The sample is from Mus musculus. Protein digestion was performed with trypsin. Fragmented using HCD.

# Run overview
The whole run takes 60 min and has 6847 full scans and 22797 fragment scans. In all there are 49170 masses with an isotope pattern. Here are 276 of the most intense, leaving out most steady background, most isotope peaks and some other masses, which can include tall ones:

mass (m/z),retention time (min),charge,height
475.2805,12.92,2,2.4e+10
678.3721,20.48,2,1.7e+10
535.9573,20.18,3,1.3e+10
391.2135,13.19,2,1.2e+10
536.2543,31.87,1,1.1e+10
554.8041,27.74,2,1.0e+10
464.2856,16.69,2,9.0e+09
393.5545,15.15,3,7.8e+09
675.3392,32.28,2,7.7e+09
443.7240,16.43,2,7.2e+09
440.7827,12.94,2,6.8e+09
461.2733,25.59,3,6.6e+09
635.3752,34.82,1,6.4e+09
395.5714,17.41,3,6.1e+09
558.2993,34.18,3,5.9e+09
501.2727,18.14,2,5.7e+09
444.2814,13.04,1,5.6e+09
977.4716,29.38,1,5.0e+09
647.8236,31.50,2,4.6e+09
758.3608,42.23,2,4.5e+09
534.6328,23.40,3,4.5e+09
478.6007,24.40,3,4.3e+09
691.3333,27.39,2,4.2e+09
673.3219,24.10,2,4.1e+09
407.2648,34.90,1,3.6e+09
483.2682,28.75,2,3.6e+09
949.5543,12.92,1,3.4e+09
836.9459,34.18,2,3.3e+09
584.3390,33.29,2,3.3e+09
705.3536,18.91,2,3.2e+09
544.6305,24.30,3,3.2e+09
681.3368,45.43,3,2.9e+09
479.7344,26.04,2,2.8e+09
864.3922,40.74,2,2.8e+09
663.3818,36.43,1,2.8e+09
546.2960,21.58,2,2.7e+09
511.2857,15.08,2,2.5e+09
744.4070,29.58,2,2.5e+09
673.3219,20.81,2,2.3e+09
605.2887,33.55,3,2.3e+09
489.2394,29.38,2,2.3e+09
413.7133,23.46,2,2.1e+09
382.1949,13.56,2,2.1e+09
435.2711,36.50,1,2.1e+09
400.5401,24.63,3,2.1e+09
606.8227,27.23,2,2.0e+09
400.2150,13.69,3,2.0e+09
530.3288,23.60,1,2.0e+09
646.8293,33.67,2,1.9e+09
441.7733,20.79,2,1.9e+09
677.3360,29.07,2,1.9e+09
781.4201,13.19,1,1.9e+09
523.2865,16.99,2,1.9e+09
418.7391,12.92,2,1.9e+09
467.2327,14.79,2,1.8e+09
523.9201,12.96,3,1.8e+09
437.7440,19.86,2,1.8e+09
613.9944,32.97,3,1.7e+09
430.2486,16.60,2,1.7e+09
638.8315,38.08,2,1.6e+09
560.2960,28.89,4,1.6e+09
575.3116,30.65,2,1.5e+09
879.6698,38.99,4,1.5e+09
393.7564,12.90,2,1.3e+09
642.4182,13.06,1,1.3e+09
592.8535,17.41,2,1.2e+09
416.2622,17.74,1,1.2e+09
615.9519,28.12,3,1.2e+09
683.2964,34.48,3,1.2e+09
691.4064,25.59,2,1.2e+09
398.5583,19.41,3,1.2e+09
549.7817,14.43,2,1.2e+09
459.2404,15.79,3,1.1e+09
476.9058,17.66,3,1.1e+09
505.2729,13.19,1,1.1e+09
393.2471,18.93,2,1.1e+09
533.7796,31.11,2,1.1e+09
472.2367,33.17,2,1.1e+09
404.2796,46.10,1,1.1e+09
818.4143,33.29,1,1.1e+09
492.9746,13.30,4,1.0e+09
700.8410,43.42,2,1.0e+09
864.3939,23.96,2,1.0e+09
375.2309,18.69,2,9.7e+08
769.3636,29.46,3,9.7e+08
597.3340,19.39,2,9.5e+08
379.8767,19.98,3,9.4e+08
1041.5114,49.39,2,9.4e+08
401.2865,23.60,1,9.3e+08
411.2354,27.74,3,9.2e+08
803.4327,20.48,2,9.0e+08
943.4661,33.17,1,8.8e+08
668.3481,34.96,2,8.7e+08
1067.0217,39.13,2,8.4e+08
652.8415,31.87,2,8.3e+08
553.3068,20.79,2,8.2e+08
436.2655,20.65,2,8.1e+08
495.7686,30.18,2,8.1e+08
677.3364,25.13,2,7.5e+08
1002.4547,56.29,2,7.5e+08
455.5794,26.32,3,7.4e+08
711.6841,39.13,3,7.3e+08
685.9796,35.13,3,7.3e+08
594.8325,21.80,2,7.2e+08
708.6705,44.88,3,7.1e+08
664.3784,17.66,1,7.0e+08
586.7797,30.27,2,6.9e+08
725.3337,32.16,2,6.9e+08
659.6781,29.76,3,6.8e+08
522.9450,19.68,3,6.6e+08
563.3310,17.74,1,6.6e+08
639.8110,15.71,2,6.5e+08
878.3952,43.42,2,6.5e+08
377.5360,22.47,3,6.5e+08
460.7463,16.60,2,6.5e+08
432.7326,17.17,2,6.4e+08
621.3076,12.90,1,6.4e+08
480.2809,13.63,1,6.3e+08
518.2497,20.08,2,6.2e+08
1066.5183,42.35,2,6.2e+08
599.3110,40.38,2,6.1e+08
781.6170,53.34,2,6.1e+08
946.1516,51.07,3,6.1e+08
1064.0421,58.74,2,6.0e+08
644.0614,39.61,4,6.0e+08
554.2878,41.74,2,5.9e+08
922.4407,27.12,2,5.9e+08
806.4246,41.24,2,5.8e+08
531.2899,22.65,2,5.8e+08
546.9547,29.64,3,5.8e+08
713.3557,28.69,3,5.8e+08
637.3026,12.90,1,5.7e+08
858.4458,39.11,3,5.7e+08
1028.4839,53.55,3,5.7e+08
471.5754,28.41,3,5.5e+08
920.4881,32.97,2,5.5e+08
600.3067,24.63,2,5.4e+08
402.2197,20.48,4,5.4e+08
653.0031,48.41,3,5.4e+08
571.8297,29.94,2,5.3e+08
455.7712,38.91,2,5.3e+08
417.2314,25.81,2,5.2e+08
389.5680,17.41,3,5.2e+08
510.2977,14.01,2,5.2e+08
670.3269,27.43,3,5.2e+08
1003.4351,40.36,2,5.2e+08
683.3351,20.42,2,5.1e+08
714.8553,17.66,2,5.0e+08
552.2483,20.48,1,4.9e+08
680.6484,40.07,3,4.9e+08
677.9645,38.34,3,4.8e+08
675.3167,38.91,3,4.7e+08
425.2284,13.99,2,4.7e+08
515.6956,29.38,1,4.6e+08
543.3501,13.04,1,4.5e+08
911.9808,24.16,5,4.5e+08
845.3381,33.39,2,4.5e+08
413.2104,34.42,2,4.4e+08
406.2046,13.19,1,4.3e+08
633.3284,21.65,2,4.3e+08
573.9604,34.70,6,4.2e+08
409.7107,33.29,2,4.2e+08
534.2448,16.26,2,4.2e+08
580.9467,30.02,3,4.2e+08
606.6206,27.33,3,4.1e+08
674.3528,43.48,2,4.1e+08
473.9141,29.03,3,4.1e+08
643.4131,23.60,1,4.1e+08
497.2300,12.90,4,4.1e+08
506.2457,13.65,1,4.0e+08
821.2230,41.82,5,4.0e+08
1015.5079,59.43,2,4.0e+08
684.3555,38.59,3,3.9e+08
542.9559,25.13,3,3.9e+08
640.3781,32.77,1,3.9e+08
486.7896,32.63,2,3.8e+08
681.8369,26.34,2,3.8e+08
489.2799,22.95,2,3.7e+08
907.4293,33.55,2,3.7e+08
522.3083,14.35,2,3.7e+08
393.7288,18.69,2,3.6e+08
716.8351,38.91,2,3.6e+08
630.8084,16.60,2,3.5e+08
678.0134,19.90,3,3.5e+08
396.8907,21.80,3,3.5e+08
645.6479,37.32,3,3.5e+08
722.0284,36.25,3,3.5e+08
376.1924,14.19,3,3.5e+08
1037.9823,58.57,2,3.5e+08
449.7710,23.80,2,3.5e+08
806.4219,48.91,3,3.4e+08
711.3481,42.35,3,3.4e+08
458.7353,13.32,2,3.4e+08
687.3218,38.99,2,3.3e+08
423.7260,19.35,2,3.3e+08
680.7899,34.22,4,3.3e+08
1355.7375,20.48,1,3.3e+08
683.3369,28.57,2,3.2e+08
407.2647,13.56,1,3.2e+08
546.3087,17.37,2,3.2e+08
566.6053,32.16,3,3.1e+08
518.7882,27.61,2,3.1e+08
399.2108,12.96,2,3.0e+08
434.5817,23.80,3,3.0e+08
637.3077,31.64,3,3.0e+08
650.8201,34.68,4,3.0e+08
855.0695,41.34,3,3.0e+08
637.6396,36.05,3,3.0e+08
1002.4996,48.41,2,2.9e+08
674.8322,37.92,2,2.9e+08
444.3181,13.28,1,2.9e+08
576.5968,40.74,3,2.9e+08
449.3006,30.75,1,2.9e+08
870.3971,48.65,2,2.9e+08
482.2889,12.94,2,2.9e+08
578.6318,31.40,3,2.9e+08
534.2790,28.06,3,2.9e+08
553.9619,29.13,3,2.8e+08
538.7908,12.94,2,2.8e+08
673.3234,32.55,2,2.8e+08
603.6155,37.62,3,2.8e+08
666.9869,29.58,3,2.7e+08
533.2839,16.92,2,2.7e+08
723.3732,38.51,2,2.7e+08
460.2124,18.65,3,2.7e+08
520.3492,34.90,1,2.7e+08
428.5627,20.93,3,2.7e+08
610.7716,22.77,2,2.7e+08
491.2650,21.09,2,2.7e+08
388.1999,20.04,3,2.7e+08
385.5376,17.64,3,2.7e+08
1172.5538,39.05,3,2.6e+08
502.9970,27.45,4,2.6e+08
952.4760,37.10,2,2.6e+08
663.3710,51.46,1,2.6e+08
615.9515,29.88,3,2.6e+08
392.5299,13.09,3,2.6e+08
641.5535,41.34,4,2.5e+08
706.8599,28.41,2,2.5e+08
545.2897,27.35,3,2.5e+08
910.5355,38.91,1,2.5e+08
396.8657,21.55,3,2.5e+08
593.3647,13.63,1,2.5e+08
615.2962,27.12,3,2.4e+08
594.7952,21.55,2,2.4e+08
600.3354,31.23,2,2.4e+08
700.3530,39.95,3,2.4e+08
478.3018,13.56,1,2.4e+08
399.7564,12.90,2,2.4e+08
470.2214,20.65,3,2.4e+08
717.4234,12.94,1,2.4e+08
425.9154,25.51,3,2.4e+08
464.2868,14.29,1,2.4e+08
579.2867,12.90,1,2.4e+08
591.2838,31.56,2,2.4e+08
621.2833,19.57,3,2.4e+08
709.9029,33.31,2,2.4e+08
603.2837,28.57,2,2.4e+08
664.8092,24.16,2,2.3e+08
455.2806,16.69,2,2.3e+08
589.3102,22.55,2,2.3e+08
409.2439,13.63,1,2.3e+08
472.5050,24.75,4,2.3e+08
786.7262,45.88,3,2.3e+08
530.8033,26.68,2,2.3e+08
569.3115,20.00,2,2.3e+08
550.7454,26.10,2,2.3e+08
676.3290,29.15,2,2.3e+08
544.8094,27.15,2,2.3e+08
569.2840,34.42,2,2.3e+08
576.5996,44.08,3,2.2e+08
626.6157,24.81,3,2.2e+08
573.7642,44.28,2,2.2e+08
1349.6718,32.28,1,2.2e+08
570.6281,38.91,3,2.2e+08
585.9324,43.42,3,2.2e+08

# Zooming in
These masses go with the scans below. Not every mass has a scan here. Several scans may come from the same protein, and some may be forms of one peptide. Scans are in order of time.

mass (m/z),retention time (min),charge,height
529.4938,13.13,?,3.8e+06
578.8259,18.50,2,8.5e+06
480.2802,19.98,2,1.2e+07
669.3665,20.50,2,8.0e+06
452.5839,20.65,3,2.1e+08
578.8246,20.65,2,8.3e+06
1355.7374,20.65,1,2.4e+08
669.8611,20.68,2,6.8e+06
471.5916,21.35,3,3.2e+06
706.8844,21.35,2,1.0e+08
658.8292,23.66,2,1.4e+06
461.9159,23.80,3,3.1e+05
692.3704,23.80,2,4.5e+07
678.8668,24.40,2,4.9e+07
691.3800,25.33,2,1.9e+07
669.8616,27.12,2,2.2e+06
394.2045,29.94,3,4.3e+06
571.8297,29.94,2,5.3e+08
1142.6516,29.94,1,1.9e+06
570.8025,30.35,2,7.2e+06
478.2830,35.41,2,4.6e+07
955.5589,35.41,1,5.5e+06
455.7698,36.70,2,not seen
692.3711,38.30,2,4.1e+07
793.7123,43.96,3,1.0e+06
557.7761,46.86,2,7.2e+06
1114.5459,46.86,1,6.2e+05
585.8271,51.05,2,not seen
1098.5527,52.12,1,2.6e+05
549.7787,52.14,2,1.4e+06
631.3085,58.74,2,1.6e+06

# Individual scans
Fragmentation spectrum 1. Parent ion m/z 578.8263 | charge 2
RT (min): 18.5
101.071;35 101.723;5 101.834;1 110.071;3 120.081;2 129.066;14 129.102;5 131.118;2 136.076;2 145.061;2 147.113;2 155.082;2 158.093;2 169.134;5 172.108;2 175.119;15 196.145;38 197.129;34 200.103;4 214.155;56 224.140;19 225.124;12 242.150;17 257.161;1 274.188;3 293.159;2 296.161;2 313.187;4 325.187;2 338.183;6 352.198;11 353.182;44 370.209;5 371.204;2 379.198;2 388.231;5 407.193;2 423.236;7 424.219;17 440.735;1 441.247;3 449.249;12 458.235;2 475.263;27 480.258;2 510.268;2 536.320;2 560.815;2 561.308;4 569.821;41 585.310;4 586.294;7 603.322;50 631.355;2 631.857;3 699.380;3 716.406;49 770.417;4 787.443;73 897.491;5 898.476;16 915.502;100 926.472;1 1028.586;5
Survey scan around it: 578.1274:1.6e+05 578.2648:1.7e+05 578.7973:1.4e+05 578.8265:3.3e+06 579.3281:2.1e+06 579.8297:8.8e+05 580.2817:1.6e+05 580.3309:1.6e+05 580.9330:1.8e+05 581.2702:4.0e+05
Best candidate: QIQALQSNVR (confidence 99%)
From: Fibrinogen alpha chain (Fga, E9PV24)
Ions assigned: 175.119 y1, 274.188 y2, 388.231 y3, 475.263 y4, 603.322 y5, 716.406 y6, 787.443 y7, 915.502 y8, 1028.586 y9, 242.150 b2, 370.209 b3, 441.247 b4, 158.093 y1-NH3, 257.161 y2-NH3, 371.204 y3-NH3, 458.235 y4-NH3, 585.310 y5-H2O, 586.294 y5-NH3, 293.159 y5-H2O 2+, 699.380 y6-NH3, 770.417 y7-NH3, 897.491 y8-H2O, 898.476 y8-NH3, 449.249 y8-H2O 2+, 224.140 b2-H2O, 225.124 b2-NH3, 352.198 b3-H2O, 353.182 b3-NH3, 423.236 b4-H2O, 424.219 b4-NH3, 536.320 b5-H2O, 101.071 a1, 214.155 a2, 569.821 precursor-H2O 2+, 172.108 internal-QA-CO, 200.103 internal-QA, 313.187 internal-IQA

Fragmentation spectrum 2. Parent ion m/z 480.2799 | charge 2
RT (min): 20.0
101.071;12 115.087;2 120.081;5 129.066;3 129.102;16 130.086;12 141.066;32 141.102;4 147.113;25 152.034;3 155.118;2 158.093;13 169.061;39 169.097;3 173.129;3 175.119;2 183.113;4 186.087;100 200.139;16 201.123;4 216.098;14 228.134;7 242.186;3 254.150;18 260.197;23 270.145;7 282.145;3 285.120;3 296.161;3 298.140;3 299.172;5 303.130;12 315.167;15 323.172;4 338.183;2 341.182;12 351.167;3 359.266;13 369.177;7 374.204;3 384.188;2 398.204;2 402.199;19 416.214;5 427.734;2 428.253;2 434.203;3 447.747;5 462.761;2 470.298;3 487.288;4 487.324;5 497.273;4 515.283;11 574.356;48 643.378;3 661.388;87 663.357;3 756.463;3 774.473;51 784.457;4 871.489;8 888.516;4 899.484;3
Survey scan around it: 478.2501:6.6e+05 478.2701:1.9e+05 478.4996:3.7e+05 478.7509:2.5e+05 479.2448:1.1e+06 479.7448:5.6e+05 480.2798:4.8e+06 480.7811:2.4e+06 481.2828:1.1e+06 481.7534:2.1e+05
Best candidate: ANLSSQVLK (confidence 99%)
From: Inter-alpha-trypsin inhibitor heavy chain H1 (Itih1, Q61702)
Ions assigned: 147.113 y1, 260.197 y2, 359.266 y3, 487.324 y4, 574.356 y5, 661.388 y6, 774.473 y7, 888.516 y8, 186.087 b2, 299.172 b3, 129.102 y1-H2O, 130.086 y1-NH3, 242.186 y2-H2O, 470.298 y4-NH3, 643.378 y6-H2O, 756.463 y7-H2O, 871.489 y8-NH3, 169.061 b2-NH3, 282.145 b3-NH3, 369.177 b4-NH3, 158.093 a2, 173.129 internal-LS-CO, 183.113 internal-LS-H2O, 200.139 internal-NL-CO, 201.123 internal-LS, 216.098 internal-SQ, 228.134 internal-NL, 285.120 internal-SSQ-H2O, 303.130 internal-SSQ, 315.167 internal-NLS, 402.199 internal-NLSS, 416.214 internal-LSSQ, 428.253 internal-SQVL, 101.071 Imm-Q

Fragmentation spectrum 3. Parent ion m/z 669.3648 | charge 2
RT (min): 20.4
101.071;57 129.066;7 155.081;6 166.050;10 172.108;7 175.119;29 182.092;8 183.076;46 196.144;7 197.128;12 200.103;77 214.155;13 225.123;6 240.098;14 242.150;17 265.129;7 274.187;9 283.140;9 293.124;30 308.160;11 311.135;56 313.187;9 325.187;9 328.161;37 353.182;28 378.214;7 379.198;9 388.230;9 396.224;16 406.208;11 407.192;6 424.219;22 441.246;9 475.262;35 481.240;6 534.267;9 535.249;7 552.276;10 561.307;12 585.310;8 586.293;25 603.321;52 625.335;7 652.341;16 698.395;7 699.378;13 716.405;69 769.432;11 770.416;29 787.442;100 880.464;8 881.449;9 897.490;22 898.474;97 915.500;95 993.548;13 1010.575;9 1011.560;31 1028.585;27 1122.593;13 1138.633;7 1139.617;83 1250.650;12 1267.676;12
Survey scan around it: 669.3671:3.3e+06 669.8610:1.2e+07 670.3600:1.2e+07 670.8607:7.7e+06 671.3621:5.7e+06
Best candidate: not identified

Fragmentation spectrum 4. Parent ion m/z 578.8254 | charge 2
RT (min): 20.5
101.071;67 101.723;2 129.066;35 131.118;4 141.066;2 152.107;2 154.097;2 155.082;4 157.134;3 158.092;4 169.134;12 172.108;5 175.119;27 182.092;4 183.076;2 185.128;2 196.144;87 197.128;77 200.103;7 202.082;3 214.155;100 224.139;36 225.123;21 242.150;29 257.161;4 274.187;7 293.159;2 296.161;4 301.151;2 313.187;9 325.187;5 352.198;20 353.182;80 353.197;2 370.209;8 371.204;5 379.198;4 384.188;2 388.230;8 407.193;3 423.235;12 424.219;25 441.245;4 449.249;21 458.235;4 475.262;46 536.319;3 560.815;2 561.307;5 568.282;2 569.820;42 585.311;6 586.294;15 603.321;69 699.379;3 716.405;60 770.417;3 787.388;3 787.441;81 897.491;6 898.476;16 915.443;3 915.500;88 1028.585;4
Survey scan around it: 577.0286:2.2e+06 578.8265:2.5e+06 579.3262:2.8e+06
Same precursor as scan 1, but 2 min later. Shared peaks include that scan's y2, y3, y4, y5, y6, y7, y8 and y9.
Best candidate: QIQALQSNVR (confidence 99%)
From: Fibrinogen alpha chain (Fga, E9PV24)
Ions assigned: 175.119 y1, 274.187 y2, 388.230 y3, 475.262 y4, 603.321 y5, 716.405 y6, 787.441 y7, 915.500 y8, 1028.585 y9, 242.150 b2, 370.209 b3, 441.245 b4, 158.092 y1-NH3, 257.161 y2-NH3, 371.204 y3-NH3, 458.235 y4-NH3, 585.311 y5-H2O, 586.294 y5-NH3, 293.159 y5-H2O 2+, 699.379 y6-NH3, 770.417 y7-NH3, 897.491 y8-H2O, 898.476 y8-NH3, 449.249 y8-H2O 2+, 224.139 b2-H2O, 225.123 b2-NH3, 352.198 b3-H2O, 353.182 b3-NH3, 423.235 b4-H2O, 424.219 b4-NH3, 536.319 b5-H2O, 101.071 a1, 214.155 a2, 569.820 precursor-H2O 2+, 157.134 internal-AL-CO, 172.108 internal-QA-CO, 185.128 internal-AL, 200.103 internal-QA, 202.082 internal-SN, 301.151 internal-SNV, 313.187 internal-IQA

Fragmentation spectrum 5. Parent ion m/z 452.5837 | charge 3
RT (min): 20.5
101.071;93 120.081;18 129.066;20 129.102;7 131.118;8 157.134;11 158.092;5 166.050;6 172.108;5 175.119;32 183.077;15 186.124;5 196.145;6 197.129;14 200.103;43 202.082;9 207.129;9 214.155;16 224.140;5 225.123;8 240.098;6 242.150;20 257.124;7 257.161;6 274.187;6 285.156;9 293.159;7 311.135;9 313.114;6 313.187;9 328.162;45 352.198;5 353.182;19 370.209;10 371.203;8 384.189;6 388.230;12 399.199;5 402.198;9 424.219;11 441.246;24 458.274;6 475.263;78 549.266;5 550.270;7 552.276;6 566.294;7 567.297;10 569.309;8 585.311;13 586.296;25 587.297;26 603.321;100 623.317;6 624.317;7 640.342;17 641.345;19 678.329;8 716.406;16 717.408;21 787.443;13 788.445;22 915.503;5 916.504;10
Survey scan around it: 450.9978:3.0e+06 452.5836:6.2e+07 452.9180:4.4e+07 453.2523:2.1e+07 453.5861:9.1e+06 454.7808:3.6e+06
Compared with scan 1, this peptide measures about 199.09 Da heavier. The peaks in common include scan 1's y1, y2, y3, y4, y5, y6, y7 and y8. Shifted by that mass: that scan's b2 to 441.246 (b4 here), b3 to 569.309 (b5 here), b4 to 640.342 (b6 here).
Best candidate: AQQIQALQSNVR (confidence 99%)
From: Fibrinogen alpha chain (Fga, E9PV24)
Ions assigned: 175.119 y1, 274.187 y2, 388.230 y3, 475.263 y4, 603.321 y5, 716.406 y6, 787.443 y7, 915.503 y8, 200.103 b2, 328.162 b3, 441.246 b4, 569.309 b5, 640.342 b6, 158.092 y1-NH3, 257.161 y2-NH3, 371.203 y3-NH3, 585.311 y5-H2O, 586.296 y5-NH3, 293.159 y5-H2O 2+, 183.077 b2-NH3, 311.135 b3-NH3, 424.219 b4-NH3, 552.276 b5-NH3, 623.317 b6-NH3, 172.108 a2, 202.082 internal-SN, 214.155 internal-QI-CO, 242.150 internal-QI, 257.124 internal-QQ, 313.187 internal-IQA, 370.209 internal-QQI, 101.071 Imm-Q

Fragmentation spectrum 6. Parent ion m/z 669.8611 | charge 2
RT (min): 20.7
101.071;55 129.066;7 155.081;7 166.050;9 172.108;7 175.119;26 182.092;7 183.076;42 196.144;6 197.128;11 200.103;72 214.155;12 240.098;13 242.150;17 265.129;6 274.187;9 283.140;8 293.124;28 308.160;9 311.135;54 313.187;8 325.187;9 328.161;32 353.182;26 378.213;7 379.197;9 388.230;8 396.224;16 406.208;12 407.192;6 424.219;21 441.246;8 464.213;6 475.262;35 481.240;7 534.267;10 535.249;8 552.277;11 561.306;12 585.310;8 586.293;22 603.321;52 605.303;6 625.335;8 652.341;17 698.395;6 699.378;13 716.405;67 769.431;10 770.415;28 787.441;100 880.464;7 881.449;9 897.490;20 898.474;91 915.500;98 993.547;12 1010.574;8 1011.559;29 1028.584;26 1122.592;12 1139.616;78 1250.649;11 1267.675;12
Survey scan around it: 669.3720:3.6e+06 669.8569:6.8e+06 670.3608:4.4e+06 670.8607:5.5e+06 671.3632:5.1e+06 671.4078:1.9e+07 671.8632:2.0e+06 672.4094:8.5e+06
Compared with scan 5, the neutral mass is about 17.02 Da lighter. Shared peaks include scan 5's y1, y2, y3, y4, y5, y6, y7 and y8. Shifted by that mass: scan 5's b3 to 311.135, b4 to 424.219, b5 to 552.277.
Best candidate: AQQ(-nh3)IQALQSNVR (confidence 75%)
From: Fibrinogen alpha chain (Fga, E9PV24), if the peptide is right
Ions assigned: 175.119 y1, 274.187 y2, 388.230 y3, 475.262 y4, 603.321 y5, 716.405 y6, 787.441 y7, 915.500 y8, 1028.584 y9, 1139.616 y10, 1267.675 y11, 200.103 b2, 311.135 b3, 424.219 b4, 552.277 b5, 585.310 y5-H2O, 586.293 y5-NH3, 698.395 y6-H2O, 699.378 y6-NH3, 769.431 y7-H2O, 770.415 y7-NH3, 897.490 y8-H2O, 898.474 y8-NH3, 1010.574 y9-H2O, 1011.559 y9-NH3, 1122.592 y10-NH3, 561.306 y10-H2O 2+, 1250.649 y11-NH3, 625.335 y11-H2O 2+, 182.092 b2-H2O, 183.076 b2-NH3, 293.124 b3-H2O, 406.208 b4-H2O, 407.192 b4-NH3, 534.267 b5-H2O, 535.249 b5-NH3, 605.303 b6-H2O, 172.108 a2, 283.140 a3, 396.224 a4, 214.155 internal-IQ-CO, 240.098 internal-QQ(-nh3), 242.150 internal-IQ, 313.187 internal-IQA, 353.182 internal-QQ(-nh3)I, 441.246 internal-QALQ, 481.240 internal-QQ(-nh3)IQ, 101.071 Imm-Q

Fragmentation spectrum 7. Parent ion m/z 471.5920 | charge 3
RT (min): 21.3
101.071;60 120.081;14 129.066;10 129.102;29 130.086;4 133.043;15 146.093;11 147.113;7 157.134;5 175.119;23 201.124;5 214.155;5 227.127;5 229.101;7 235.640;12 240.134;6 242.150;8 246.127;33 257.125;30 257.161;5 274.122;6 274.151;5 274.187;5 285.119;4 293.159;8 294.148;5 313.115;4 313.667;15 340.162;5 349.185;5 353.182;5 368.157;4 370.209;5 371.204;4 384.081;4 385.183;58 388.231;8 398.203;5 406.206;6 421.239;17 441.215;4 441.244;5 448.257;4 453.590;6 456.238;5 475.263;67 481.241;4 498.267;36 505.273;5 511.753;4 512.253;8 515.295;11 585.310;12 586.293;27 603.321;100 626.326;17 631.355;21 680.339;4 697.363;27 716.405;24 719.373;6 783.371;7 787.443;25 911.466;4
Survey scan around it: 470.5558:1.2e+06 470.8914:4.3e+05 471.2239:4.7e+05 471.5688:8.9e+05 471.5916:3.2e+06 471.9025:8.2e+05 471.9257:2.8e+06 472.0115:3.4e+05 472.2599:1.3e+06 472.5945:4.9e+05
Against scan 5, the neutral mass is about 57.02 Da heavier. Recurring here: scan 5's y1, y2, y3, y4, y5, y6 and y7. Moved by the same mass: scan 5's b2 to 257.125, b3 to 385.183, b4 to 498.267, b5 to 626.326, b6 to 697.363.
Best candidate: (cam)-AQQIQALQSNVR (confidence 90%)
From: Fibrinogen alpha chain (Fga, E9PV24)
Ions assigned: 175.119 y1, 274.187 y2, 388.231 y3, 475.263 y4, 603.321 y5, 716.405 y6, 787.443 y7, 129.066 b1, 257.125 b2, 385.183 b3, 498.267 b4, 626.326 b5, 697.363 b6, 257.161 y2-NH3, 371.204 y3-NH3, 585.310 y5-H2O, 586.293 y5-NH3, 293.159 y5-H2O 2+, 368.157 b3-NH3, 481.241 b4-NH3, 680.339 b6-NH3, 101.071 a1, 214.155 internal-QI-CO, 242.150 internal-QI, 370.209 internal-QQI, 441.244 internal-QIQA

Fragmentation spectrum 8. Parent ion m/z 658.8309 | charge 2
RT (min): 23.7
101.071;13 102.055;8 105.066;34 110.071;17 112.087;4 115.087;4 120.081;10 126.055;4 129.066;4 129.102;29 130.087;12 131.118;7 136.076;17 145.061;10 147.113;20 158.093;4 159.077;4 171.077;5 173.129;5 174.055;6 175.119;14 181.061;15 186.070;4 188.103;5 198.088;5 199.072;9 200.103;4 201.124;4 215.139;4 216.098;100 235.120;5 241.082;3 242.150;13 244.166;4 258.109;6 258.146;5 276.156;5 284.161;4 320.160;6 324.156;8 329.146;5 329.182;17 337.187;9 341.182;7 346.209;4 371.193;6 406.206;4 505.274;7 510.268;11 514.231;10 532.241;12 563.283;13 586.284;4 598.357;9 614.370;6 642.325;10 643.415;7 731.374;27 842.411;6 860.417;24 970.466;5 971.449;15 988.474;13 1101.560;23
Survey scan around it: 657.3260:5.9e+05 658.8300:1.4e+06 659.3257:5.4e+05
Best candidate: SQLQEAPPEW(kyn)K (confidence 90%)
From: Fibrinogen alpha chain (Fga, E9PV24)
Ions assigned: 147.113 y1, 337.187 y2, 563.283 y4, 731.374 y6, 860.417 y7, 988.474 y8, 1101.560 y9, 216.098 b2, 329.182 b3, 586.284 b5, 129.102 y1-H2O, 130.087 y1-NH3, 320.160 y2-NH3, 642.325 y5-H2O, 842.411 y7-H2O, 970.466 y8-H2O, 971.449 y8-NH3, 198.088 b2-H2O, 199.072 b2-NH3, 188.103 a2, 242.150 internal-QL, 258.109 internal-QE, 324.156 internal-PPE, 329.146 internal-QEA, 371.193 internal-LQE, 514.231 internal-PPEW(kyn), 101.071 Imm-Q, 102.055 Imm-E

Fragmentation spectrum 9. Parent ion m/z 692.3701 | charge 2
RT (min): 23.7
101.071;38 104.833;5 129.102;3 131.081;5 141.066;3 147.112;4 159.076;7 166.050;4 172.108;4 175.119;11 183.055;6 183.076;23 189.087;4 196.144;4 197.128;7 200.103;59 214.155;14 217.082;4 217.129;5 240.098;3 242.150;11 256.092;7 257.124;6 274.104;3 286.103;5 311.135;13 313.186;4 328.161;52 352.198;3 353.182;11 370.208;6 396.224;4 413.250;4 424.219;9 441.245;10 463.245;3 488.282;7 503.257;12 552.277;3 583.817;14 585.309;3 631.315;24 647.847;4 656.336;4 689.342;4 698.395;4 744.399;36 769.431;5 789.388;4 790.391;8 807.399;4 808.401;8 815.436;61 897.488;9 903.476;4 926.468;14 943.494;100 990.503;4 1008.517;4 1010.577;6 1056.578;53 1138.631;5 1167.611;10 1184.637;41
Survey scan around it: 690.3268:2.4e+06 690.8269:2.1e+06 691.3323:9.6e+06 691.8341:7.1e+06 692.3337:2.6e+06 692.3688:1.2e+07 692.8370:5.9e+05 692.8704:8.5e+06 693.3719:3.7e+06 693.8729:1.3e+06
Compared with scan 5, the neutral mass is about 28.00 Da heavier. The peaks in common include scan 5's b2, b3, b4 and y1. Shifted by that mass: scan 5's y4 to 503.257, y5 to 631.315, y6 to 744.399, y7 to 815.436, y8 to 943.494.
Best candidate: AQQIQALQS(fo)NVR (confidence 85%)
From: Fibrinogen alpha chain (Fga, E9PV24)
Ions assigned: 175.119 y1, 503.257 y4, 631.315 y5, 744.399 y6, 815.436 y7, 943.494 y8, 1056.578 y9, 1184.637 y10, 200.103 b2, 328.161 b3, 441.245 b4, 926.468 y8-NH3, 463.245 y8-H2O 2+, 1167.611 y10-NH3, 583.817 y10-H2O 2+, 647.847 y11-H2O 2+, 183.076 b2-NH3, 311.135 b3-NH3, 424.219 b4-NH3, 552.277 b5-NH3, 172.108 a2, 413.250 a4, 214.155 internal-QI-CO, 242.150 internal-QI, 257.124 internal-QQ, 313.186 internal-IQA, 370.208 internal-QQI, 101.071 Imm-Q

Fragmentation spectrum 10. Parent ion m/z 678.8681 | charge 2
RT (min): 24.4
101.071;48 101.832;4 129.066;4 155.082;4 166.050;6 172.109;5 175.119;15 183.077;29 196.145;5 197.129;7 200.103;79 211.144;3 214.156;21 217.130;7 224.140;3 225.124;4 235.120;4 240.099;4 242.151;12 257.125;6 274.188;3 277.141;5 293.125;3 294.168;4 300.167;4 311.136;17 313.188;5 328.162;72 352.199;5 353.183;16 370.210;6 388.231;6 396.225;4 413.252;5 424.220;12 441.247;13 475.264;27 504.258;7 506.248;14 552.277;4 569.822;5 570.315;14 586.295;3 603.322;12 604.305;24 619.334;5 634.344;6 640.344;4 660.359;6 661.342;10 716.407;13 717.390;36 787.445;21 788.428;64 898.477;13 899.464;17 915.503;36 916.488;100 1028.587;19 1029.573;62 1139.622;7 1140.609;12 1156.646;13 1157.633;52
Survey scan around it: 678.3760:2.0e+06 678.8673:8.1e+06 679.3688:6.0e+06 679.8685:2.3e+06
Relative to scan 5, the neutral mass is about 0.99 Da heavier. Shared peaks include that scan's b2, b3, b4, b6, y1, y2, y3 and y4. Shifted by that mass: scan 5's y5 to 604.305, y6 to 717.390, y7 to 788.428, y8 to 916.488.
Best candidate: AQQIQALQ(deam)SNVR (confidence 98%)
From: Fibrinogen alpha chain (Fga, E9PV24)
Ions assigned: 175.119 y1, 274.188 y2, 388.231 y3, 475.264 y4, 604.305 y5, 717.390 y6, 788.428 y7, 916.488 y8, 1029.573 y9, 1157.633 y10, 200.103 b2, 328.162 b3, 441.247 b4, 640.344 b6, 586.295 y5-H2O, 898.477 y8-H2O, 899.464 y8-NH3, 1139.622 y10-H2O, 1140.609 y10-NH3, 570.315 y10-H2O 2+, 634.344 y11-H2O 2+, 183.077 b2-NH3, 311.136 b3-NH3, 424.220 b4-NH3, 552.277 b5-NH3, 172.109 a2, 300.167 a3, 413.252 a4, 214.156 internal-QI-CO, 242.151 internal-QI, 257.125 internal-QQ, 313.188 internal-IQA, 370.210 internal-QQI, 101.071 Imm-Q

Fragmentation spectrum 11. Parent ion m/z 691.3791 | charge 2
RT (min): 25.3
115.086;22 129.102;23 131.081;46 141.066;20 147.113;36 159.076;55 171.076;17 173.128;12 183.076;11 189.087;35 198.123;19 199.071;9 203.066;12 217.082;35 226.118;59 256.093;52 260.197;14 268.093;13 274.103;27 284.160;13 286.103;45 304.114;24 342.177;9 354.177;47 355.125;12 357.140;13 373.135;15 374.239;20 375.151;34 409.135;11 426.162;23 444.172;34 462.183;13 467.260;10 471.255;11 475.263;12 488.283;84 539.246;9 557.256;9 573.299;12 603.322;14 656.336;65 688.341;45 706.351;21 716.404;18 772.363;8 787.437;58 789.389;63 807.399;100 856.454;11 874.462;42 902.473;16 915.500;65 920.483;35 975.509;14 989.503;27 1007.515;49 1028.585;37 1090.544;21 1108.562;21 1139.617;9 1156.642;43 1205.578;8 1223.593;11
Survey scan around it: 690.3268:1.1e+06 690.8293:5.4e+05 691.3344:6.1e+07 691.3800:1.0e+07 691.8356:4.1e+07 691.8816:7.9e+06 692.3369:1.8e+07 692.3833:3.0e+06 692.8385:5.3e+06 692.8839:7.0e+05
Relative to scan 5, the neutral mass is about 26.01 Da heavier. The peaks in common include scan 5's y4, y5, y6, y7 and y8. Shifted by that mass: that scan's b2 to 226.118, b3 to 354.177, b4 to 467.260.
Best candidate: (+26)-AQQIQALQSNVR (confidence 85%)
From: Fibrinogen alpha chain (Fga, E9PV24)
Ions assigned: 475.263 y4, 603.322 y5, 716.404 y6, 787.437 y7, 915.500 y8, 1028.585 y9, 1156.642 y10, 226.118 b2, 354.177 b3, 467.260 b4, 1139.617 y10-NH3, 198.123 a2

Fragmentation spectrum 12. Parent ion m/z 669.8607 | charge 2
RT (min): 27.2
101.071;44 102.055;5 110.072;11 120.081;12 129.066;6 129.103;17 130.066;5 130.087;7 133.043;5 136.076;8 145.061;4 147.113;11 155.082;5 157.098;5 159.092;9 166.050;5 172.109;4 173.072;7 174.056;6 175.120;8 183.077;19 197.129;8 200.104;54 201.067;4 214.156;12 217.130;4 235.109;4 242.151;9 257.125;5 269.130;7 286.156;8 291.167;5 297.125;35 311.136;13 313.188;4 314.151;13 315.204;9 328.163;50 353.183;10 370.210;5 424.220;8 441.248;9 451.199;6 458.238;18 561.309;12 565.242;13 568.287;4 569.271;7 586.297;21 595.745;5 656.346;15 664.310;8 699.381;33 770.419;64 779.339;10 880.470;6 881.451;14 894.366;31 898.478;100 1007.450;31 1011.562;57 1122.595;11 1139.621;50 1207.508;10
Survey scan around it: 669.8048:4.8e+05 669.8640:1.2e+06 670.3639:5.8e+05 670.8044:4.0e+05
Compared with scan 5, this peptide measures about 17.02 Da lighter. Recurring here: scan 5's b2, b3, b4 and y1. Moved by the same mass: that scan's y4 to 458.238, y5 to 586.297, y6 to 699.381, y7 to 770.419, y8 to 898.478.
Best candidate: AQQIQALQSN(-nh3)VR (confidence 70%)
From: Fibrinogen alpha chain (Fga, E9PV24), if the peptide is right
Ions assigned: 175.120 y1, 458.238 y4, 586.297 y5, 699.381 y6, 770.419 y7, 898.478 y8, 1011.562 y9, 1139.621 y10, 200.104 b2, 328.163 b3, 441.248 b4, 568.287 y5-H2O, 569.271 y5-NH3, 880.470 y8-H2O, 881.451 y8-NH3, 1122.595 y10-NH3, 561.309 y10-H2O 2+, 183.077 b2-NH3, 311.136 b3-NH3, 424.220 b4-NH3, 172.109 a2, 214.156 internal-QI-CO, 242.151 internal-QI, 257.125 internal-QQ, 313.188 internal-IQA, 370.210 internal-QQI, 101.071 Imm-Q

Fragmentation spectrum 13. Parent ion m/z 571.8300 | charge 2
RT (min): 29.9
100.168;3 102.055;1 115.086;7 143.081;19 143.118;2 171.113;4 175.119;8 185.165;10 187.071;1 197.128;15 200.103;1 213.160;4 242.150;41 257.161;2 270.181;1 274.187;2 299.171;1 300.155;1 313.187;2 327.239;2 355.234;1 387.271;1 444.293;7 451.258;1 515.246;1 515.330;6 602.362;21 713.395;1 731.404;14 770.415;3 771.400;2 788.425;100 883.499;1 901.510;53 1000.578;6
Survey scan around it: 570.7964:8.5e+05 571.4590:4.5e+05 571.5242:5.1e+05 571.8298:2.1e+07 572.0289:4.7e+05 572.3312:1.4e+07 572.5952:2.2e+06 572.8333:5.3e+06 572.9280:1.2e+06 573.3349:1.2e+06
Best candidate: AAVLGESAGLVR (confidence 99%)
From: Inter-alpha-trypsin inhibitor heavy chain H1 (Itih1, Q61702)
Ions assigned: 175.119 y1, 274.187 y2, 387.271 y3, 444.293 y4, 515.330 y5, 602.362 y6, 731.404 y7, 788.425 y8, 901.510 y9, 451.258 y9 2+, 1000.578 y10, 143.081 b2, 242.150 b3, 355.234 b4, 257.161 y2-NH3, 713.395 y7-H2O, 770.415 y8-H2O, 771.400 y8-NH3, 883.499 y9-H2O, 115.086 a2, 327.239 a4, 143.118 internal-AV-CO, 171.113 internal-AV, 185.165 internal-VL-CO, 187.071 internal-GE, 213.160 internal-VL, 270.181 internal-VLG, 300.155 internal-LGE, 102.055 Imm-E

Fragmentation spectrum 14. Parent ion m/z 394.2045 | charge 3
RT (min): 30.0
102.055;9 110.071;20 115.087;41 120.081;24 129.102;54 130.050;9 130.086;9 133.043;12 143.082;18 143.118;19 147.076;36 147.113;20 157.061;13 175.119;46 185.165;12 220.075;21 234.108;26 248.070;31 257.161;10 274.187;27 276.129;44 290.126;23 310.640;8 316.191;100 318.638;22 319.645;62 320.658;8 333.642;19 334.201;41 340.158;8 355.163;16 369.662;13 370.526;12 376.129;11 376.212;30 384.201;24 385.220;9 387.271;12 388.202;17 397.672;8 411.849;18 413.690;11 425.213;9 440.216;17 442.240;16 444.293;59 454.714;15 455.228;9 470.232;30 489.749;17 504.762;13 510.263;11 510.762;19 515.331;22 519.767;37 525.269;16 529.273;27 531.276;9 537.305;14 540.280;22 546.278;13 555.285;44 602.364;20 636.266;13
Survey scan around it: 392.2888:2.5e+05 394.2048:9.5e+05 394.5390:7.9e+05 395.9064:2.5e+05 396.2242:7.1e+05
Against scan 13, the neutral mass is about 37.95 Da heavier. Shared peaks include that scan's b2, y1, y2, y3, y4, y5 and y6. Moved by the same mass, divided by the ion's charge: scan 13's y9 2+ to 470.232.
Best candidate: AAVLGESAGLVR and a calcium ion in place of two protons (+37.947 Da), position not fixed by the fragments (confidence 90%)
From: Inter-alpha-trypsin inhibitor heavy chain H1 (Itih1, Q61702)
Ions assigned: 175.119 y1, 274.187 y2, 387.271 y3, 444.293 y4, 515.331 y5, 602.364 y6, 413.690 y8 2+, 470.232 y9 2+, 519.767 y10 2+, 555.285 y11 2+, 370.526 y11 3+, 143.082 b2, 257.161 y2-NH3, 510.762 y10-H2O 2+, 546.278 y11-H2O 2+, 115.087 a2, 388.202 precursor-H2O 3+

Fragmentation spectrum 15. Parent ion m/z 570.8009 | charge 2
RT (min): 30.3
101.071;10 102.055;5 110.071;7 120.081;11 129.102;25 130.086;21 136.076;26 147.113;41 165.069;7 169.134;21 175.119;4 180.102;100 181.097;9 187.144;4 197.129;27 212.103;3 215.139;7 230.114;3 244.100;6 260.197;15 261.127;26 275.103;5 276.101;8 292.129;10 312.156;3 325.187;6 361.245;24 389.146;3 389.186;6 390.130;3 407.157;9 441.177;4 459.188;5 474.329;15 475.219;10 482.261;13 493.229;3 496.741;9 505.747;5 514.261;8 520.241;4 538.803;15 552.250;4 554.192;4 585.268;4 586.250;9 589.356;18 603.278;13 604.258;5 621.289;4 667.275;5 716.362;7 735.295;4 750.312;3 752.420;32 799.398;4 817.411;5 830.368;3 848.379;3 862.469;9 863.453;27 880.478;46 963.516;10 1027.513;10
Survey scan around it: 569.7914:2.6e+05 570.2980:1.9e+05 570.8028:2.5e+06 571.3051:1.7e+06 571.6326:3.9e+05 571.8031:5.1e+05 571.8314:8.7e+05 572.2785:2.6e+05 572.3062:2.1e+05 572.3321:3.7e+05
Best candidate: LM(ox)QYDITIK (confidence 99%)
From: Inter-alpha-trypsin inhibitor heavy chain H1 (Itih1, Q61702)
Ions assigned: 147.113 y1, 260.197 y2, 361.245 y3, 474.329 y4, 589.356 y5, 752.420 y6, 880.478 y7, 1027.513 y8, 514.261 y8 2+, 261.127 b2, 389.186 b3, 552.250 b4, 667.275 b5, 129.102 y1-H2O, 130.086 y1-NH3, 862.469 y7-H2O, 863.453 y7-NH3, 963.516 y8-CH4SO, 482.261 y8-CH4SO 2+, 505.747 y8-NH3 2+, 197.129 b2-CH4SO, 325.187 b3-CH4SO, 603.278 b5-CH4SO, 716.362 b6-CH4SO, 817.411 b7-CH4SO, 538.803 precursor-CH4SO 2+, 187.144 internal-IT-CO, 215.139 internal-IT, 276.101 internal-M(ox)Q, 292.129 internal-QY, 407.157 internal-QYD, 493.229 internal-YDIT, 520.241 internal-QYDI, 554.192 internal-M(ox)QYD, 101.071 Imm-Q, 136.076 Imm-Y

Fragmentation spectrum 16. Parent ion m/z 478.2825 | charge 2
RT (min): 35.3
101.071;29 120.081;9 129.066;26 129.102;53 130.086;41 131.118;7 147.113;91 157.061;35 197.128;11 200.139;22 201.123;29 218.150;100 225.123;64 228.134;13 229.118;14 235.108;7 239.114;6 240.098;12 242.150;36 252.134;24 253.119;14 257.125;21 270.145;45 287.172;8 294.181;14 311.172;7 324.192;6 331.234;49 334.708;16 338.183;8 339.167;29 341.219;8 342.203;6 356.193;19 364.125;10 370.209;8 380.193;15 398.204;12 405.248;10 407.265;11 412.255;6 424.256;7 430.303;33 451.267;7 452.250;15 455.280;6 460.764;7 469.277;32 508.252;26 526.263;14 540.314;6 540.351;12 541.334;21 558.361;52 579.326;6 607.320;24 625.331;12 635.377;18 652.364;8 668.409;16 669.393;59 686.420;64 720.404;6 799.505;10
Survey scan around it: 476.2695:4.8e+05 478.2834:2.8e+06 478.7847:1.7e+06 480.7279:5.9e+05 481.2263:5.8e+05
Best candidate: (fo)-QLQQVIAK (confidence 90%)
From: Fibrinogen alpha chain (Fga, E9PV24)
Ions assigned: 147.113 y1, 218.150 y2, 331.234 y3, 430.303 y4, 558.361 y5, 686.420 y6, 799.505 y7, 157.061 b1, 270.145 b2, 398.204 b3, 526.263 b4, 625.331 b5, 129.102 y1-H2O, 130.086 y1-NH3, 200.139 y2-H2O, 201.123 y2-NH3, 541.334 y5-NH3, 669.393 y6-NH3, 252.134 b2-H2O, 253.119 b2-NH3, 380.193 b3-H2O, 508.252 b4-H2O, 607.320 b5-H2O, 720.404 b6-H2O, 129.066 a1, 242.150 a2, 370.209 a3, 469.277 precursor-H2O 2+, 228.134 internal-QV, 257.125 internal-QQ, 341.219 internal-QVI, 356.193 internal-QQV, 412.255 internal-QVIA, 101.071 Imm-Q

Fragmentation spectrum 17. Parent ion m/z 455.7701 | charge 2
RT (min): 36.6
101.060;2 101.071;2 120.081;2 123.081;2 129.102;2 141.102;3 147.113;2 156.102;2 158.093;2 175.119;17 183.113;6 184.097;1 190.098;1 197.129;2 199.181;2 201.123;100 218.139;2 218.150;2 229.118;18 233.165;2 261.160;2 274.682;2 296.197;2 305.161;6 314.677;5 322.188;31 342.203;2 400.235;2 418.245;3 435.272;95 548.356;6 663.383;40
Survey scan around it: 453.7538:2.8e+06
Best candidate: unidentified

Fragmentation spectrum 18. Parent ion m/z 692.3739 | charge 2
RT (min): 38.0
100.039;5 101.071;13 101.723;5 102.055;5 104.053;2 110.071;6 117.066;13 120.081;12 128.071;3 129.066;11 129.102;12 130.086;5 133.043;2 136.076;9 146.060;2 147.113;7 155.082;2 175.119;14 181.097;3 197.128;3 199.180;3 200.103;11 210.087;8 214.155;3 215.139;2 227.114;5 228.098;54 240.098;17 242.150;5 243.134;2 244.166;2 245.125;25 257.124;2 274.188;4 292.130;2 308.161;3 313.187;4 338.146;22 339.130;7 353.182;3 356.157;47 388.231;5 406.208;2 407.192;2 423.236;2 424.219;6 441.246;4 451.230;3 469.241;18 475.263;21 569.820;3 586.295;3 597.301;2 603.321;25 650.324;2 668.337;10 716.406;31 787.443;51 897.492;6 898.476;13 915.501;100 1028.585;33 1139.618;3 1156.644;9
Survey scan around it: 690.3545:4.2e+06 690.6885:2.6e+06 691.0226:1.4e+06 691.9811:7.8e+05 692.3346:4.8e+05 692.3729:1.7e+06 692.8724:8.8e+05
Relative to scan 5, the neutral mass is about 28.00 Da heavier. Shared peaks include that scan's y1, y2, y3, y4, y5, y6, y7 and y8. Moved by the same mass: that scan's b3 to 356.157, b4 to 469.241, b5 to 597.301, b6 to 668.337.
Best candidate: (fo)-AQQIQALQSNVR (confidence 85%)
From: Fibrinogen alpha chain (Fga, E9PV24)
Ions assigned: 175.119 y1, 274.188 y2, 388.231 y3, 475.263 y4, 603.321 y5, 716.406 y6, 787.443 y7, 915.501 y8, 1028.585 y9, 1156.644 y10, 100.039 b1, 228.098 b2, 356.157 b3, 469.241 b4, 597.301 b5, 668.337 b6, 586.295 y5-NH3, 897.492 y8-H2O, 898.476 y8-NH3, 1139.618 y10-NH3, 569.820 y10-H2O 2+, 210.087 b2-H2O, 338.146 b3-H2O, 339.130 b3-NH3, 451.230 b4-H2O, 650.324 b6-H2O, 200.103 a2, 441.246 a4, 214.155 internal-QI-CO, 242.150 internal-QI, 257.124 internal-QQ, 313.187 internal-IQA, 101.071 Imm-Q

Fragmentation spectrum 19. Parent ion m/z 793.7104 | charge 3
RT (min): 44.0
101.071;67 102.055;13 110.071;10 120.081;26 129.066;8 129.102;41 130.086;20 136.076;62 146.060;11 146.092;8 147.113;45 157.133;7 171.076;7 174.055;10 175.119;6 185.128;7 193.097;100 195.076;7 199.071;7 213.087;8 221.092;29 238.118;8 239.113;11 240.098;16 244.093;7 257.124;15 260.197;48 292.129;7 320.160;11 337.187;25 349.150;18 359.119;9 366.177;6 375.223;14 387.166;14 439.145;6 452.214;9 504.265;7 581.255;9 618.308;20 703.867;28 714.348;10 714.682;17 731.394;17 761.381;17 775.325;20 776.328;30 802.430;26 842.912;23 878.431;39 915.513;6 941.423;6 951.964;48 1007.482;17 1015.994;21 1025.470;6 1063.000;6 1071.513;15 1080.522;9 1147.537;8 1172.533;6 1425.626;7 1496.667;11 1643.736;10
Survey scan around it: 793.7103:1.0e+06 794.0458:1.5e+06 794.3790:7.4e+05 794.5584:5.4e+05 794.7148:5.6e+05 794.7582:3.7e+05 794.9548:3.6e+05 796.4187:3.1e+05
Best candidate: GYQQFAYDGRDYIALNEDLK (confidence 99%)
From: Histocompatibility 2, Q region locus 4 (H2-Q4, Q8HWB2)
Ions assigned: 147.113 y1, 260.197 y2, 375.223 y3, 504.265 y4, 618.308 y5, 731.394 y6, 802.430 y7, 915.513 y8, 703.867 y12 2+, 761.381 y13 2+, 842.912 y14 2+, 878.431 y15 2+, 951.964 y16 2+, 1015.994 y17 2+, 221.092 b2, 349.150 b3, 129.102 y1-H2O, 130.086 y1-NH3, 1007.482 y17-NH3 2+, 1071.513 y18-NH3 2+, 193.097 a2, 157.133 internal-IA-CO, 185.128 internal-IA, 244.093 internal-NE, 257.124 internal-QQ, 292.129 internal-YQ, 359.119 internal-NED, 101.071 Imm-Q, 102.055 Imm-E, 120.081 Imm-F, 136.076 Imm-Y

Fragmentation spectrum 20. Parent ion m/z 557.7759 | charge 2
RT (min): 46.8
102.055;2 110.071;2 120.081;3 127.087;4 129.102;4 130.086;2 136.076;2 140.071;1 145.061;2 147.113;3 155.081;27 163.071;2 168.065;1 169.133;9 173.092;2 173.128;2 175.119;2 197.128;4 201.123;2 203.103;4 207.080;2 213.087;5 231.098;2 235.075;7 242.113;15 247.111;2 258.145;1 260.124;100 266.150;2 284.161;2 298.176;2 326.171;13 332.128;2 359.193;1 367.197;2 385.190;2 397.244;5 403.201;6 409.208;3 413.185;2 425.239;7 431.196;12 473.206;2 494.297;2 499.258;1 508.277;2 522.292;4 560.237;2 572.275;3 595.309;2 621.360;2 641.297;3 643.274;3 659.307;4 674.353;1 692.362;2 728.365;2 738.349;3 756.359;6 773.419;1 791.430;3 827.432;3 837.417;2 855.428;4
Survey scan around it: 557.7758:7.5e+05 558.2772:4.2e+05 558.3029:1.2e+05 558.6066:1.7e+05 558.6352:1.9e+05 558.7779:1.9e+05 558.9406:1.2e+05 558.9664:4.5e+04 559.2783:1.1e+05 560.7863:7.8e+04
Best candidate: M(ox)SPVPDLVPGS (confidence 99%)
From: Fibrinogen alpha chain (Fga, E9PV24)
Ions assigned: 163.071 y2, 260.124 y3, 359.193 y4, 235.075 b2, 332.128 b3, 431.196 b4, 643.274 b6, 756.359 b7, 855.428 b8, 145.061 y2-H2O, 242.113 y3-H2O, 367.197 b4-CH4SO, 413.185 b4-H2O, 692.362 b7-CH4SO, 738.349 b7-H2O, 791.430 b8-CH4SO, 837.417 b8-H2O, 207.080 a2, 403.201 a4, 728.365 a7, 827.432 a8, 127.087 internal-PG-CO, 155.081 internal-PG, 169.133 internal-PV-CO, 197.128 internal-PV, 213.087 internal-PD, 266.150 internal-SPV-H2O, 284.161 internal-SPV, 326.171 internal-PDL, 409.208 internal-PVPD, 425.239 internal-VPDL, 522.292 internal-PVPDL, 621.360 internal-PVPDLV

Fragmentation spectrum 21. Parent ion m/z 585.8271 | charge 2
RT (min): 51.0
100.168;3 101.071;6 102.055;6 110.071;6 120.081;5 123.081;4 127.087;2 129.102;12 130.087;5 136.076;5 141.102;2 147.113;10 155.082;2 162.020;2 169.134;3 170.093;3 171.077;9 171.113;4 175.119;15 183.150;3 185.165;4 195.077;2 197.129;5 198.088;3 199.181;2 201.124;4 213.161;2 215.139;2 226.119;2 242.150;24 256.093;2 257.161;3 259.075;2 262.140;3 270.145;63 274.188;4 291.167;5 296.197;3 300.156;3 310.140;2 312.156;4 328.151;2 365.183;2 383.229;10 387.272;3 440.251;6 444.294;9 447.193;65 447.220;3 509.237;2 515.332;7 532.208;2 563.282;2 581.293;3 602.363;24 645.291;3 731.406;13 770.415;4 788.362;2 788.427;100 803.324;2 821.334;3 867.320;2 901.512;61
Compared with scan 13, this peptide measures about 27.99 Da heavier. Shared peaks include scan 13's y2, y3, y4, y5, y6, y7, y8 and y9. Shifted by that mass: scan 13's b2 to 171.077, b3 to 270.145, b4 to 383.229.
Best candidate: (fo)-AAVLGESAGLVR (confidence 90%)
From: Inter-alpha-trypsin inhibitor heavy chain H1 (Itih1, Q61702)
Ions assigned: 175.119 y1, 274.188 y2, 387.272 y3, 444.294 y4, 515.332 y5, 602.363 y6, 731.406 y7, 788.427 y8, 901.512 y9, 171.077 b2, 270.145 b3, 383.229 b4, 440.251 b5, 257.161 y2-NH3, 770.415 y8-H2O, 242.150 a3, 171.113 internal-AV, 185.165 internal-VL-CO, 213.161 internal-VL, 300.156 internal-LGE, 102.055 Imm-E

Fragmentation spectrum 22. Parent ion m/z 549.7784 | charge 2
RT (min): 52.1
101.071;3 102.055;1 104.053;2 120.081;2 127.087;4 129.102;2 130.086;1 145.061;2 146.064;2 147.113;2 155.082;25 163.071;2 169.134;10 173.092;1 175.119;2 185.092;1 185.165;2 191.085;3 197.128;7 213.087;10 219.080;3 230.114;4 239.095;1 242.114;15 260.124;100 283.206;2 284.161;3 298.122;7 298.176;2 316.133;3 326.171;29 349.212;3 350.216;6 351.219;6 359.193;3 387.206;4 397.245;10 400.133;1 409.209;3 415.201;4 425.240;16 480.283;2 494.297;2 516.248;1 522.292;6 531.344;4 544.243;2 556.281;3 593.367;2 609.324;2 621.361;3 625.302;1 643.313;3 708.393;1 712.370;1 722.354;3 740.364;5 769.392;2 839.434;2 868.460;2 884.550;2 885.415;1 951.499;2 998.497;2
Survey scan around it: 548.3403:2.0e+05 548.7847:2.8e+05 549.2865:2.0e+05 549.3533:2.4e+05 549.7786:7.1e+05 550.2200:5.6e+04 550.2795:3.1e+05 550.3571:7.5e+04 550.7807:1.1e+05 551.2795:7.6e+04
Against scan 20, this peptide measures about 15.99 Da lighter. Shared peaks include that scan's y2, y3 and y4. Shifted by that mass: that scan's b2 to 219.080, b3 to 316.133, b4 to 415.201, b7 to 740.364, b8 to 839.434.
Best candidate: MSPVPDLVPGS (confidence 99%)
From: Fibrinogen alpha chain (Fga, E9PV24)
Ions assigned: 163.071 y2, 260.124 y3, 359.193 y4, 219.080 b2, 316.133 b3, 415.201 b4, 740.364 b7, 839.434 b8, 145.061 y2-H2O, 242.114 y3-H2O, 298.122 b3-H2O, 722.354 b7-H2O, 191.085 a2, 387.206 a4, 712.370 a7, 127.087 internal-PG-CO, 155.082 internal-PG, 169.134 internal-PV-CO, 185.092 internal-SP, 197.128 internal-PV, 213.087 internal-PD, 284.161 internal-SPV, 326.171 internal-PDL, 409.209 internal-PVPD, 425.240 internal-VPDL, 522.292 internal-PVPDL, 621.361 internal-PVPDLV, 104.053 Imm-M

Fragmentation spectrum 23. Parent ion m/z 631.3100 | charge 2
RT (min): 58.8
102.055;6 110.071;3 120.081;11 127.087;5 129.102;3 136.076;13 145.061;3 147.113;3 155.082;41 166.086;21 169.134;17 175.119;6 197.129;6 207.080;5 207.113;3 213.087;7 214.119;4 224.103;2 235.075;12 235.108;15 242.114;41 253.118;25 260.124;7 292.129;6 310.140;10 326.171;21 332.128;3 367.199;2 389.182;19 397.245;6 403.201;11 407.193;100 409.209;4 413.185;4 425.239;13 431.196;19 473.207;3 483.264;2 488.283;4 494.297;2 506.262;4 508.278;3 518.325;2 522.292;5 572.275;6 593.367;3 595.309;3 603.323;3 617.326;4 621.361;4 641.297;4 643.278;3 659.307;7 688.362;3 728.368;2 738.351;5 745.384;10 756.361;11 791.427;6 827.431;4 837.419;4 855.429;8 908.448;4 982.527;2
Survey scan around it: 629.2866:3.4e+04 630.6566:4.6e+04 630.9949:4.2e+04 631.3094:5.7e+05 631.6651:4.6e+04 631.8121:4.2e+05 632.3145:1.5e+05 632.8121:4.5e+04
Against scan 20, the neutral mass is about 147.07 Da heavier. Shared peaks include scan 20's b2, b3, b4, b6, b7 and b8. Shifted by that mass: scan 20's y2 to 310.140 (y3 here), y3 to 407.193 (y4 here), y4 to 506.262 (y5 here).
Best candidate: M(ox)SPVPDLVPGSF (confidence 98%)
From: Fibrinogen alpha chain (Fga, E9PV24)
Ions assigned: 166.086 y1, 253.118 y2, 310.140 y3, 407.193 y4, 506.262 y5, 235.075 b2, 332.128 b3, 431.196 b4, 643.278 b6, 756.361 b7, 855.429 b8, 235.108 y2-H2O, 292.129 y3-H2O, 389.182 y4-H2O, 367.199 b4-CH4SO, 413.185 b4-H2O, 738.351 b7-H2O, 791.427 b8-CH4SO, 837.419 b8-H2O, 207.080 a2, 403.201 a4, 728.368 a7, 827.431 a8, 127.087 internal-PG-CO, 145.061 internal-GS, 155.082 internal-PG, 169.134 internal-PV-CO, 197.129 internal-PV, 213.087 internal-PD, 224.103 internal-PGS-H2O, 242.114 internal-PGS, 326.171 internal-PDL, 409.209 internal-PVPD, 425.239 internal-VPDL, 522.292 internal-PVPDL, 621.361 internal-PVPDLV, 120.081 Imm-F

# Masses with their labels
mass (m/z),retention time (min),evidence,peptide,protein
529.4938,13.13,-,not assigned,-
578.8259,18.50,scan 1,QIQALQSNVR,Fga
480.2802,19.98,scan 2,ANLSSQVLK,Itih1
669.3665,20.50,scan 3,not assigned,-
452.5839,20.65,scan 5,AQQIQALQSNVR,Fga
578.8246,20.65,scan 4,QIQALQSNVR,Fga
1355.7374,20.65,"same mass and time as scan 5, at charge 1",AQQIQALQSNVR,Fga
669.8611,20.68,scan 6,AQQ(-nh3)IQALQSNVR (uncertain),"Fga, if the peptide is right"
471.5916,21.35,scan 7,(cam)-AQQIQALQSNVR,Fga
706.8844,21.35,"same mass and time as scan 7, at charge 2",(cam)-AQQIQALQSNVR,Fga
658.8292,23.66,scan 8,SQLQEAPPEW(kyn)K,Fga
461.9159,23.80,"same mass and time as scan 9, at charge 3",AQQIQALQS(fo)NVR,Fga
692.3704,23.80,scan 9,AQQIQALQS(fo)NVR,Fga
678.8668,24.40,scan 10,AQQIQALQ(deam)SNVR,Fga
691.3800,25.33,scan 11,(+26)-AQQIQALQSNVR,Fga
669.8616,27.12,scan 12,AQQIQALQSN(-nh3)VR (uncertain),"Fga, if the peptide is right"
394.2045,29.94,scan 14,"AAVLGESAGLVR, carrying a calcium ion in place of two protons (+37.947 Da) at an undetermined site",Itih1
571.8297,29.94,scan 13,AAVLGESAGLVR,Itih1
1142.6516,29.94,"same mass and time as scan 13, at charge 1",AAVLGESAGLVR,Itih1
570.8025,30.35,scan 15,LM(ox)QYDITIK,Itih1
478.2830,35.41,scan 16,(fo)-QLQQVIAK,Fga
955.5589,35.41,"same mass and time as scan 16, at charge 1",(fo)-QLQQVIAK,Fga
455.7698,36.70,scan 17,not assigned,-
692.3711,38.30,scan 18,(fo)-AQQIQALQSNVR,Fga
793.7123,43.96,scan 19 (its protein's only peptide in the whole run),GYQQFAYDGRDYIALNEDLK,H2-Q4 (rests on one peptide)
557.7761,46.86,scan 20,M(ox)SPVPDLVPGS,Fga
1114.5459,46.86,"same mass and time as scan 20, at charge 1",M(ox)SPVPDLVPGS,Fga
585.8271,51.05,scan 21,(fo)-AAVLGESAGLVR,Itih1
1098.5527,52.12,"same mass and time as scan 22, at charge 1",MSPVPDLVPGS,Fga
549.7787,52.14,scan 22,MSPVPDLVPGS,Fga
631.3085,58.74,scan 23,M(ox)SPVPDLVPGSF,Fga

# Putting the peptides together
- Scans 1, 4, 5, 7, 8, 9, 10, 11, 16, 18, 20, 22 and 23: 6 peptides of Fibrinogen alpha chain (Fga, E9PV24). These scans cover residues 150-161, 204-211, 227-238 and 240-250 of its 789 residues. Scans 6 and 12 may belong here too.
- Scans 2, 13, 14, 15 and 21: 3 peptides of Inter-alpha-trypsin inhibitor heavy chain H1 (Itih1, Q61702). These scans cover residues 123-134, 169-177 and 584-592 of its 907 residues.